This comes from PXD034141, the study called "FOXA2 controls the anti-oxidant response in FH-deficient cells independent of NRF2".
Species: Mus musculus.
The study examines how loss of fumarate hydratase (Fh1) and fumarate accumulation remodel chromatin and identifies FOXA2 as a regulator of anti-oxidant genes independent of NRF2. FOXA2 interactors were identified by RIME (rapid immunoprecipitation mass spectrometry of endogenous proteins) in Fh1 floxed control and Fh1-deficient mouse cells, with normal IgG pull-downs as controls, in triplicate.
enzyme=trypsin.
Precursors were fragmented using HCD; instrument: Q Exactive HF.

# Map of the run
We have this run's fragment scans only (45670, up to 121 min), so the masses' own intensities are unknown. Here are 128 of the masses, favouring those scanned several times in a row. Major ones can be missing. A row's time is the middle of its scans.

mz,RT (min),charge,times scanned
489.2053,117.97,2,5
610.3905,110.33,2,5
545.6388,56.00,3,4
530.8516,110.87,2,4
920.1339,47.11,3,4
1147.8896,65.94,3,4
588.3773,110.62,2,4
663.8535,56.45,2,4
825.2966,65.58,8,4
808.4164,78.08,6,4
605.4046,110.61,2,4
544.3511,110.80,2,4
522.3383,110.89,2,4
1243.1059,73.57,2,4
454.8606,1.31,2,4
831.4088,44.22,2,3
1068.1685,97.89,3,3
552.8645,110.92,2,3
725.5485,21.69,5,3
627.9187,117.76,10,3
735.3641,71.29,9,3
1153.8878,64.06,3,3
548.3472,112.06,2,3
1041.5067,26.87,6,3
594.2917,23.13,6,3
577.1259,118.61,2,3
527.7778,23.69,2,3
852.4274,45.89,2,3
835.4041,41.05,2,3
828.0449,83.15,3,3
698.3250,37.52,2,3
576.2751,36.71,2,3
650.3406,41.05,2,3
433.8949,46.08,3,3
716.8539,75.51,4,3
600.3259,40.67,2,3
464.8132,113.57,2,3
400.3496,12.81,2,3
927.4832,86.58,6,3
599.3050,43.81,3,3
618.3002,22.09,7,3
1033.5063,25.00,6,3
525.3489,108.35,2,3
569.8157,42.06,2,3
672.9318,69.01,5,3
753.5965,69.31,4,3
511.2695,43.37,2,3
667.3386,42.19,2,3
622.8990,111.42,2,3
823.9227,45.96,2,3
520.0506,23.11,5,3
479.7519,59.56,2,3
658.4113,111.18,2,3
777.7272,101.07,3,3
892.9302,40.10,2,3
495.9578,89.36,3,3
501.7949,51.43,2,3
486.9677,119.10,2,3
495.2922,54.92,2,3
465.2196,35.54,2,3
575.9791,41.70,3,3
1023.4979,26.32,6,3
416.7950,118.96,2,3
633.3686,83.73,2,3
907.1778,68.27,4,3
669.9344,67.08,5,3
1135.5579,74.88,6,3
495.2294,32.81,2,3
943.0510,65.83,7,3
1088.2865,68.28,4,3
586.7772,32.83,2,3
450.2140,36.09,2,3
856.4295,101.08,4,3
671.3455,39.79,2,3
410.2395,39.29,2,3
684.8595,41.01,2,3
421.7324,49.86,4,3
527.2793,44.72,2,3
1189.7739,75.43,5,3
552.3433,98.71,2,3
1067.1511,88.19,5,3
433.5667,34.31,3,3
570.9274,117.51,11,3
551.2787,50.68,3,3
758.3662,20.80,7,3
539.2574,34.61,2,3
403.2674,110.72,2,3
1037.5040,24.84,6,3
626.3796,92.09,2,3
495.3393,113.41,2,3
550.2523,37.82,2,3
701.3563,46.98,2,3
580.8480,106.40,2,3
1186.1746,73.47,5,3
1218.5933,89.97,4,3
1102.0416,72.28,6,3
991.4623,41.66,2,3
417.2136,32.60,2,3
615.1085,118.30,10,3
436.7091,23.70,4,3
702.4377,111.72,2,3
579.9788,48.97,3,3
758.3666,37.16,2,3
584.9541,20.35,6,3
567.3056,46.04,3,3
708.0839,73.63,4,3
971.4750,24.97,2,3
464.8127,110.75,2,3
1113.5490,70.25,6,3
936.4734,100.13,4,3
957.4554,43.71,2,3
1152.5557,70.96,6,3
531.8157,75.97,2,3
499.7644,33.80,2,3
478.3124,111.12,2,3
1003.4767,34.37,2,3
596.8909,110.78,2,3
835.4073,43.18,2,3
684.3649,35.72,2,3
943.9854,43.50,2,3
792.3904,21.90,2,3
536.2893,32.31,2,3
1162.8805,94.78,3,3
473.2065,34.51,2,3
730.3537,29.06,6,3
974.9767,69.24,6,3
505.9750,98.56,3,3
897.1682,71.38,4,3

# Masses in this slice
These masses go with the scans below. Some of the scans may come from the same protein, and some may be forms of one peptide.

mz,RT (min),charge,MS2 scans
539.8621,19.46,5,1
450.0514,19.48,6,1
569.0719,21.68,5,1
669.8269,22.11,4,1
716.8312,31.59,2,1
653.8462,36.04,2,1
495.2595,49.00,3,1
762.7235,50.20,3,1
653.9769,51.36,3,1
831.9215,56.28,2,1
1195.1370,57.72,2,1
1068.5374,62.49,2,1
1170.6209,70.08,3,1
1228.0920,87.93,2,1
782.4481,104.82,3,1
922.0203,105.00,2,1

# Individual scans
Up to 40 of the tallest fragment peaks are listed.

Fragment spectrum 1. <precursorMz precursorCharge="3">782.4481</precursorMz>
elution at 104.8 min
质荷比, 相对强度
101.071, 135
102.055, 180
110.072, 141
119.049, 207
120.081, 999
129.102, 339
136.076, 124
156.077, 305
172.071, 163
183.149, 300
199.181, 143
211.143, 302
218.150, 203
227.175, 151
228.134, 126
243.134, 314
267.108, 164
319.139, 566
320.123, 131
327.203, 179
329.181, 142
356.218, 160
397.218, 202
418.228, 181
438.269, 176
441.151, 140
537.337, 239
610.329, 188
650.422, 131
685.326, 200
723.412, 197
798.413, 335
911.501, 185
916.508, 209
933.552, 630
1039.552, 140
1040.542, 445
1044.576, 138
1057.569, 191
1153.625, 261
Interpreted peaks: 101.071 (a1), 102.055 (imm(E)), 110.072 (imm(H)), 156.077 (y1), 183.149 (internal PL-CO), 199.181 (internal LI-CO), 211.143 (internal PL), 227.175 (internal LI), 228.134 (internal LN), 243.134 (internal LE), 267.108 (y2-NH3), 327.203 (internal LNV), 356.218 (internal ILE), 397.218 (y3), 438.269 (internal PLLN), 537.337 (internal PLLNV), 610.329 (y5), 650.422 (internal PLLNVI), 685.326 (b6-NH3), 723.412 (y6), 798.413 (b7-NH3), 911.501 (b8-NH3), 933.552 (y8), 1039.552 (b9-H2O), 1040.542 (b9-NH3), 1044.576 (y9-H2O), 1057.569 (b9), 1153.625 (b10-NH3)
Candidate peptides:
1. QPEHPLILELLEPLLNVIQH 0.90
From: Myb-binding protein 1A (Mybbp1a, Q7TPV4)

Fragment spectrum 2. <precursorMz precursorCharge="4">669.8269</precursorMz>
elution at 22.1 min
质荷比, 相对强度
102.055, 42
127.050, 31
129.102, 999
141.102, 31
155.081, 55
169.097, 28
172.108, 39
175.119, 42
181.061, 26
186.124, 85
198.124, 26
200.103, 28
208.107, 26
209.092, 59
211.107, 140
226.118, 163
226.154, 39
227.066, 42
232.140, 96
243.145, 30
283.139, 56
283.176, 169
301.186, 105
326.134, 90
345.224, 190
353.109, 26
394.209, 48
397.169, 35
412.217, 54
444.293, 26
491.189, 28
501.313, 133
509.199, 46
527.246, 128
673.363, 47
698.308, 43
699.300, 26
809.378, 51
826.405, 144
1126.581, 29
Interpreted peaks: 102.055 (imm(E)), 129.102 (y1-H2O), 186.124 (y2-H2O), 211.107 (b2), 283.176 (y3-H2O), 301.186 (y3), 326.134 (b3), 397.169 (b4), 826.405 (y8-H2O), 1126.581 (y11)
Candidate peptides:
1. LN(-nh3)DAQAPKEEDNNKPGKEDGNKPGK 0.40
From: Immunoglobulin G-binding protein A (spa, P38507, Staphylococcus aureus), a common contaminant, if the peptide is right

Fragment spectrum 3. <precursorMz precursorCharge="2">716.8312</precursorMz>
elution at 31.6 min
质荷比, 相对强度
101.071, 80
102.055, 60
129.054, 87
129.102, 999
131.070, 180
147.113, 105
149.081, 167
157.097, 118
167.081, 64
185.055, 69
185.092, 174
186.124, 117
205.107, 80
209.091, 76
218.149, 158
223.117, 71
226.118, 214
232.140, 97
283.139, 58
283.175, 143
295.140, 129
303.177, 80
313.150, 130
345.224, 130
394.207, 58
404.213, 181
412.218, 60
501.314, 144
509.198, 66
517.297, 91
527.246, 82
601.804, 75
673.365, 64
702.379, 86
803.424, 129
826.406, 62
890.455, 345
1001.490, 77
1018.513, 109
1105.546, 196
Interpreted peaks: 101.071 (imm(Q)), 102.055 (imm(E)), 129.102 (y1-H2O), 147.113 (y1), 218.149 (y2), 295.140 (internal PSQ-H2O), 313.150 (internal PSQ), 404.213 (y4), 517.297 (y5), 601.804 (y12++), 702.379 (y7), 803.424 (y8), 890.455 (y9), 1001.490 (y10-NH3), 1018.513 (y10), 1105.546 (y11)
Candidate peptides:
1. DDPSQSTNALGEAK 0.75

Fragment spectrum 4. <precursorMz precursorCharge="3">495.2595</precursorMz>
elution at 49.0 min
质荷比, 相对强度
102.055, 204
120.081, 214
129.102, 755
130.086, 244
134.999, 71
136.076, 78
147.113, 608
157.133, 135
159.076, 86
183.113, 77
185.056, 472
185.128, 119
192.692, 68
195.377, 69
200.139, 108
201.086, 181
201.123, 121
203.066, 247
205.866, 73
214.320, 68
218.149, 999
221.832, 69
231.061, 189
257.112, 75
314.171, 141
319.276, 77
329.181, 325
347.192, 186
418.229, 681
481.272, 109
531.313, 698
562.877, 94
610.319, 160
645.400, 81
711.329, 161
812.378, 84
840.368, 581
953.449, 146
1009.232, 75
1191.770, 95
Interpreted peaks: 102.055 (imm(E)), 129.102 (y1-H2O), 130.086 (y1-NH3), 147.113 (y1), 157.133 (internal LA-CO), 185.128 (internal LA), 200.139 (y2-H2O), 201.086 (internal AE), 201.123 (y2-NH3), 203.066 (a2), 218.149 (y2), 231.061 (b2), 314.171 (internal LAE), 329.181 (y3-H2O), 347.192 (y3), 418.229 (y4), 531.313 (y5), 610.319 (internal PS(-h2o)VSKE), 711.329 (b7), 812.378 (a8), 840.368 (b8), 953.449 (b9)
Candidate peptides:
1. DDPS(-h2o)VSKEILAEAK 0.40
2. DDPSVS(-h2o)KEILAEAK 0.40
3. DDPSVSKE(-h2o)ILAEAK 0.05
Localization is not certain.
From: Immunoglobulin G-binding protein A (spa, P38507, Staphylococcus aureus), a common contaminant, if the peptide is right

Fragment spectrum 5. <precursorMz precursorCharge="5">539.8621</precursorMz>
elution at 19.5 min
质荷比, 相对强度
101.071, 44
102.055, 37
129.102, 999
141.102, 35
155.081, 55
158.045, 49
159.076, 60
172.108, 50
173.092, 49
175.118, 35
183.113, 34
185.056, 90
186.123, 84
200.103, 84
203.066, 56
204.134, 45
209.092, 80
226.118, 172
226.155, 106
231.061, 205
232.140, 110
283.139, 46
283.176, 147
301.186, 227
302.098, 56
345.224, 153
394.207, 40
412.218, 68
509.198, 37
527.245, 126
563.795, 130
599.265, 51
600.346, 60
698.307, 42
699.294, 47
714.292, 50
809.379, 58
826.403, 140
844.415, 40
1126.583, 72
Interpreted peaks: 101.071 (imm(Q)), 102.055 (imm(E)), 129.102 (y1-H2O), 186.123 (y2-H2O), 204.134 (y2), 283.176 (y3-H2O), 301.186 (y3), 563.795 (y11++), 600.346 (y6), 826.403 (y8-H2O), 844.415 (y8), 1126.583 (y11)
Candidate peptides:
1. LN(deam)DAQAPKEEDNN(deam)KPGKEDGNKPGK 0.10
2. LN(deam)DAQAPKEEDN(deam)NKPGKEDGNKPGK 0.10
3. LNDAQAPKEEDN(deam)N(deam)KPGKEDGNKPGK 0.10
4. LN(deam)DAQAPKEEDNNKPGKEDGNKPGK selected as M+1 0.05
From: Immunoglobulin G-binding protein A (spa, P38507, Staphylococcus aureus), a common contaminant, if the peptide is right

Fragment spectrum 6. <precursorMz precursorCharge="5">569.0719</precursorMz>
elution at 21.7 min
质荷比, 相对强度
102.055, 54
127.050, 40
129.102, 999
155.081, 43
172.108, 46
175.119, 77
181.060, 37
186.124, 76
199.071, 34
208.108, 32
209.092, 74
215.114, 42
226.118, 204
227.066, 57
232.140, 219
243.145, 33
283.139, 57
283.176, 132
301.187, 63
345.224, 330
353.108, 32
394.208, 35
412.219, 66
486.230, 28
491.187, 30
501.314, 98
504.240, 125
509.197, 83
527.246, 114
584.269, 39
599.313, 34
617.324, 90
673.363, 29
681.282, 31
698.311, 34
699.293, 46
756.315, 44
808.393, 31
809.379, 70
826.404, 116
Interpreted peaks: 102.055 (imm(E)), 129.102 (y1-H2O), 186.124 (y2-H2O), 809.379 (y8)
Candidate peptides:
1. ASEWVQQVSGLMDGKGGGKDM(ox)SAQATGK selected as M+2 0.30
2. ASEWVQQVSGLMDGKGGGKDM(ox)SAQ(deam)ATGK selected as M+1 0.05
The 1 Da shift has two readings: isotope or deamidation.
From: Alanine--tRNA ligase, cytoplasmic (Aars1, Q8BGQ7), if the peptide is right

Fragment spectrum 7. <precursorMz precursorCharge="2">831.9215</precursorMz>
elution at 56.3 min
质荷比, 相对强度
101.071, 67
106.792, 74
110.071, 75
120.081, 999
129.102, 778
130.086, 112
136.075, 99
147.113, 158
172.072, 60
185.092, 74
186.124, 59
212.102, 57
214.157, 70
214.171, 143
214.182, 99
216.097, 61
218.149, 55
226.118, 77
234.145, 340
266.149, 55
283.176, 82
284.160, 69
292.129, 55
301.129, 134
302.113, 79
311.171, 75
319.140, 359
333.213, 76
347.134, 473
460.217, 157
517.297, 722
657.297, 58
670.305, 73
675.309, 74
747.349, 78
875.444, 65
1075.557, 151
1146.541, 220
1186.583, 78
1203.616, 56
Interpreted peaks: no assignments
Candidate peptides: not identified

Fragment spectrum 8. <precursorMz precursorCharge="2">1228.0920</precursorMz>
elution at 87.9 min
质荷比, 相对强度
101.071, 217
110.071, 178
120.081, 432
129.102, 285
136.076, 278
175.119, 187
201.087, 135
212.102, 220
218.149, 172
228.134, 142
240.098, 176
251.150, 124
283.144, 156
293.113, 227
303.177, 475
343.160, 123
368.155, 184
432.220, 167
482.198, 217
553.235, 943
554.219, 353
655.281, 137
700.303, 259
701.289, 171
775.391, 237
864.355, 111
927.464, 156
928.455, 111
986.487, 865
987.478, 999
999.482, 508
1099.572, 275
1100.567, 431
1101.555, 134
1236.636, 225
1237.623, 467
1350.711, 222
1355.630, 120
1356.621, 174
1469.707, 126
Interpreted peaks: no assignments
Candidate peptides: no reliable match

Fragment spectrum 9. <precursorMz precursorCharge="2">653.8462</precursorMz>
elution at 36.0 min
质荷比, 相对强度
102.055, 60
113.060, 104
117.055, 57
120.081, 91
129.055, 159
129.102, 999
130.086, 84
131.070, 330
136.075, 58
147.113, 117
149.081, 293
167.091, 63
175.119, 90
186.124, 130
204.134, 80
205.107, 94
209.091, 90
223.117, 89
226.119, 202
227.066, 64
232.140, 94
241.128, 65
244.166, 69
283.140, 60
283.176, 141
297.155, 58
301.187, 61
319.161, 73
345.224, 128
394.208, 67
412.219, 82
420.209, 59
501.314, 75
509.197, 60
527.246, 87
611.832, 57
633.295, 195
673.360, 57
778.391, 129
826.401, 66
Interpreted peaks: 129.102 (y1-H2O), 130.086 (y1-NH3), 147.113 (y1), 186.124 (y2-H2O), 204.134 (y2), 244.166 (a3), 319.161 (y3), 412.219 (b5-H2O), 420.209 (y4), 778.391 (y8)
Candidate peptides:
1. LGTASVSGTITN(deam)GK 0.90
From: p21-activated protein kinase-interacting protein 1 (Pak1ip1, Q9DCE5)

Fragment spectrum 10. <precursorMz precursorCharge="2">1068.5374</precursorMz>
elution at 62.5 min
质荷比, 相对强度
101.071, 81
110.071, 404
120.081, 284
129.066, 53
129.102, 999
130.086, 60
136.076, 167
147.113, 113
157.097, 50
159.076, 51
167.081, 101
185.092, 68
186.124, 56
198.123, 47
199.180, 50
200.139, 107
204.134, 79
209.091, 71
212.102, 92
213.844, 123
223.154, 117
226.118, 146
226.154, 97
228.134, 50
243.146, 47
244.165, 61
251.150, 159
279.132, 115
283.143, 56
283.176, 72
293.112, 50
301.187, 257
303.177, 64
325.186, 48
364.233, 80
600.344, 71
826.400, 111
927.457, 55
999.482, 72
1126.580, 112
Interpreted peaks: no assignments
Candidate peptides: not identified

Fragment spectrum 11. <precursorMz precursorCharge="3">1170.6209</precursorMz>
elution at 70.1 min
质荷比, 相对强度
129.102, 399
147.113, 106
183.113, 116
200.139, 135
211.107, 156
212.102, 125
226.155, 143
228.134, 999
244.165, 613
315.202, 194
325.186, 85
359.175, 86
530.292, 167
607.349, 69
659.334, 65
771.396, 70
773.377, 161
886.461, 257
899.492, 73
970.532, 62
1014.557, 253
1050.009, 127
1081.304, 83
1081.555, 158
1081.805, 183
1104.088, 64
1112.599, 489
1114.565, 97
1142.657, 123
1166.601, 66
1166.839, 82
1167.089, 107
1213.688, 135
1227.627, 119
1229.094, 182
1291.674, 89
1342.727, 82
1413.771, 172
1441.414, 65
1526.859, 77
Interpreted peaks: 129.102 (y1-H2O), 147.113 (y1), 607.349 (y13++), 1142.657 (y12), 1213.688 (y13), 1227.627 (y24++), 1291.674 (y25++), 1342.727 (y14)
Candidate peptides:
1. TASPHFTVSKISVPKTEHGYEASIAGSAIATLQ(-nh3)K 0.35
From: Titin (Ttn, A2ASS6), if the peptide is right

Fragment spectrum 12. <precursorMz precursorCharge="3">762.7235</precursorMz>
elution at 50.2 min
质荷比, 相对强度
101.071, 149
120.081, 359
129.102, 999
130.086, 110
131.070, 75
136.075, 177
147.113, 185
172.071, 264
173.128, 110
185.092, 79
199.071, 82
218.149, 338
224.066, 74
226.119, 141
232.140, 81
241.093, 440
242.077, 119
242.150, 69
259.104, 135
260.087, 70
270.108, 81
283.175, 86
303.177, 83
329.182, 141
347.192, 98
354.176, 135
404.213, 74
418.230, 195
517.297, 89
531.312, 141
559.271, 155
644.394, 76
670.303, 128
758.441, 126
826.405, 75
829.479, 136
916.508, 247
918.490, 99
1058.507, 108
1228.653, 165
Interpreted peaks: 101.071 (imm(Q)), 129.102 (y1-H2O), 130.086 (y1-NH3), 147.113 (y1), 172.071 (b2), 185.092 (internal PS), 218.149 (y2), 241.093 (b3-H2O), 242.077 (b3-NH3), 242.150 (internal IQ), 259.104 (b3), 329.182 (y3-H2O), 347.192 (y3), 354.176 (b4-H2O), 418.230 (y4), 531.312 (y5), 644.394 (y6), 758.441 (y7), 829.479 (y8), 916.508 (y9), 1058.507 (b10), 1228.653 (y12)
Candidate peptides:
1. NGSIQSLKDDPSQSANLLAEAK 0.75

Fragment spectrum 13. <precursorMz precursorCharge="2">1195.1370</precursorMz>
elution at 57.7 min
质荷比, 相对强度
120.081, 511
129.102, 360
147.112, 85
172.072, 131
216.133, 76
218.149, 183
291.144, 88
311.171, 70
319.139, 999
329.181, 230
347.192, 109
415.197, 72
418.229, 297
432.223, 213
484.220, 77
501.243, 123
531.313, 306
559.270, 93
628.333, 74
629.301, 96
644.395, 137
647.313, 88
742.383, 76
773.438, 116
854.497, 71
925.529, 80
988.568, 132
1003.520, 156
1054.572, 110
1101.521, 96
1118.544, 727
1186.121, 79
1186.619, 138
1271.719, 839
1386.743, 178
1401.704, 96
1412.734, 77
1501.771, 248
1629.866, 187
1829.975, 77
Interpreted peaks: 120.081 (imm(F)), 129.102 (y1-H2O), 147.112 (y1), 172.072 (b2), 216.133 (internal SK), 218.149 (y2), 291.144 (a3), 319.139 (b3), 329.181 (y3-H2O), 347.192 (y3), 415.197 (b4-NH3), 418.229 (y4), 432.223 (b4), 531.313 (y5), 628.333 (internal PSVSKE), 629.301 (b6-H2O), 644.395 (y6), 647.313 (b6), 742.383 (b7-H2O), 773.438 (y7), 988.568 (y9), 1003.520 (b9), 1101.521 (b10-NH3), 1118.544 (b10), 1186.121 (prec-H2O++), 1186.619 (prec-NH3++), 1271.719 (y12), 1386.743 (y13), 1401.704 (b13), 1501.771 (y14), 1629.866 (y15), 1829.975 (y17)
Candidate peptides:
1. NGFIQSLKDDPSVSKEILAEAK 0.99
From: Immunoglobulin G-binding protein A (spa, P38507, Staphylococcus aureus), a common contaminant

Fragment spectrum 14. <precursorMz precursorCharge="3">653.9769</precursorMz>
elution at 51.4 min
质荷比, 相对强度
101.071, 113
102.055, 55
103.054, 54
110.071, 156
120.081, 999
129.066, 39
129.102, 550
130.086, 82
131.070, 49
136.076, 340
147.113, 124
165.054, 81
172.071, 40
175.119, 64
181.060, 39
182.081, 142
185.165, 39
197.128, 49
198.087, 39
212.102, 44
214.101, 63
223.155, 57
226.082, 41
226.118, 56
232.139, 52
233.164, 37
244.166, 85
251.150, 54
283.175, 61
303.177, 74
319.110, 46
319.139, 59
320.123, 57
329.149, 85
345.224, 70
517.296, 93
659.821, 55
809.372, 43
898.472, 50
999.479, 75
Interpreted peaks: no assignments
Candidate peptides: unknown

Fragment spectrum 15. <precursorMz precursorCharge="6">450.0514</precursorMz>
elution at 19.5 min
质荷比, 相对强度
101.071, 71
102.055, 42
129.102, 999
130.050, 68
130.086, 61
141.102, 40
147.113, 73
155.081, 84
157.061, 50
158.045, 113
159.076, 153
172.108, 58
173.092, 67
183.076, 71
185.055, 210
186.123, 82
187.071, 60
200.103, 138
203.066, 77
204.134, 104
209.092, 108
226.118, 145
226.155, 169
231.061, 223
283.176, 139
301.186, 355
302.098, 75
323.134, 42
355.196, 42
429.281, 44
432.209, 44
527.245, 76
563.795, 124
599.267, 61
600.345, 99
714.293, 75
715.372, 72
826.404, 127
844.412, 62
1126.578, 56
Interpreted peaks: 101.071 (imm(Q)), 102.055 (imm(E)), 129.102 (y1-H2O), 130.086 (y1-NH3), 147.113 (y1), 186.123 (y2-H2O), 204.134 (y2), 283.176 (y3-H2O), 301.186 (y3), 302.098 (internal N(deam)DA), 355.196 (internal PKE), 429.281 (y4), 527.245 (internal PGKED), 563.795 (y11++), 599.267 (internal PKEED), 600.345 (y6), 715.372 (y7), 826.404 (y8-H2O), 844.412 (y8), 1126.578 (y11)
Candidate peptides:
1. LN(deam)DAQAPKEEDNN(deam)KPGKEDGNKPGK 0.25
2. LN(deam)DAQAPKEEDN(deam)NKPGKEDGNKPGK 0.20
3. LNDAQAPKEEDN(deam)N(deam)KPGKEDGNKPGK 0.10
4. LN(deam)DAQ(deam)APKEEDNNKPGKEDGNKPGK 0.10
Localization is not certain.
From: Immunoglobulin G-binding protein A (spa, P38507, Staphylococcus aureus), a common contaminant, if the peptide is right

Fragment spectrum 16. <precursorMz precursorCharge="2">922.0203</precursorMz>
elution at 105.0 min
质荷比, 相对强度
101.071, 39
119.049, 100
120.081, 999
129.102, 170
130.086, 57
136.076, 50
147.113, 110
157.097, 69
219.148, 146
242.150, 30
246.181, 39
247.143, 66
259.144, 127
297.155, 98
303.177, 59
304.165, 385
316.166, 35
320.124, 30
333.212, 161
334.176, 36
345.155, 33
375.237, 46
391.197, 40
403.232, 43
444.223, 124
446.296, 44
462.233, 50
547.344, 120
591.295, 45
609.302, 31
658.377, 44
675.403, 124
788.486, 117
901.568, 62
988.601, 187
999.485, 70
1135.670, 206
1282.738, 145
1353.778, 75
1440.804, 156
Interpreted peaks: 101.071 (imm(Q)), 120.081 (imm(F)), 129.102 (a2), 130.086 (y1-NH3), 147.113 (y1), 157.097 (b2), 219.148 (internal VF-CO), 242.150 (internal LQ), 246.181 (y2), 247.143 (internal VF), 304.165 (b3), 316.166 (internal FVS-H2O), 333.212 (y3), 334.176 (internal FVS), 375.237 (a4), 403.232 (b4), 446.296 (y4), 547.344 (y5), 658.377 (y6-NH3), 675.403 (y6), 788.486 (y7), 901.568 (y8), 988.601 (y9), 1135.670 (y10), 1282.738 (y11), 1353.778 (y12), 1440.804 (y13)
Candidate peptides:
1. GVFVSAFFSLLQTLSVK 0.99
From: Myb-binding protein 1A (Mybbp1a, Q7TPV4)

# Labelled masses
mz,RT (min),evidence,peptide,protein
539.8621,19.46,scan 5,LN(deam)DAQAPKEEDNN(deam)KPGKEDGNKPGK (only a guess),"spa of Staphylococcus aureus, a contaminant, if the peptide is right"
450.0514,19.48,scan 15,LN(deam)DAQAPKEEDNN(deam)KPGKEDGNKPGK (only a guess),"spa of Staphylococcus aureus, a contaminant, if the peptide is right"
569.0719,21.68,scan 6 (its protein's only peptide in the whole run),ASEWVQQVSGLMDGKGGGKDM(ox)SAQATGK selected as M+2 (only a guess),"Aars1, if the peptide is right (rests on one peptide)"
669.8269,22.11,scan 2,LN(-nh3)DAQAPKEEDNNKPGKEDGNKPGK (only a guess),"spa of Staphylococcus aureus, a contaminant, if the peptide is right"
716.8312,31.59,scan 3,DDPSQSTNALGEAK (uncertain),-
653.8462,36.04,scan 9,LGTASVSGTITN(deam)GK,Pak1ip1
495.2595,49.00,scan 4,DDPS(-h2o)VSKEILAEAK (only a guess),"spa of Staphylococcus aureus, a contaminant, if the peptide is right"
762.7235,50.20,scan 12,NGSIQSLKDDPSQSANLLAEAK (uncertain),-
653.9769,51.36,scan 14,unlabelled,-
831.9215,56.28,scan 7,unlabelled,-
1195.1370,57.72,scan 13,NGFIQSLKDDPSVSKEILAEAK,"spa of Staphylococcus aureus, a contaminant"
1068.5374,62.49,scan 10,unlabelled,-
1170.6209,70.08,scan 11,TASPHFTVSKISVPKTEHGYEASIAGSAIATLQ(-nh3)K (only a guess),"Ttn, if the peptide is right"
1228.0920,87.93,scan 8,unlabelled,-
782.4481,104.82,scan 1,QPEHPLILELLEPLLNVIQH,Mybbp1a
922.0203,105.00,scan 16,GVFVSAFFSLLQTLSVK,Mybbp1a

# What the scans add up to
- Scans 1 and 16: 2 peptides of Myb-binding protein 1A (Mybbp1a, Q7TPV4). These scans cover residues 509-525 and 838-857 of its 1344 residues.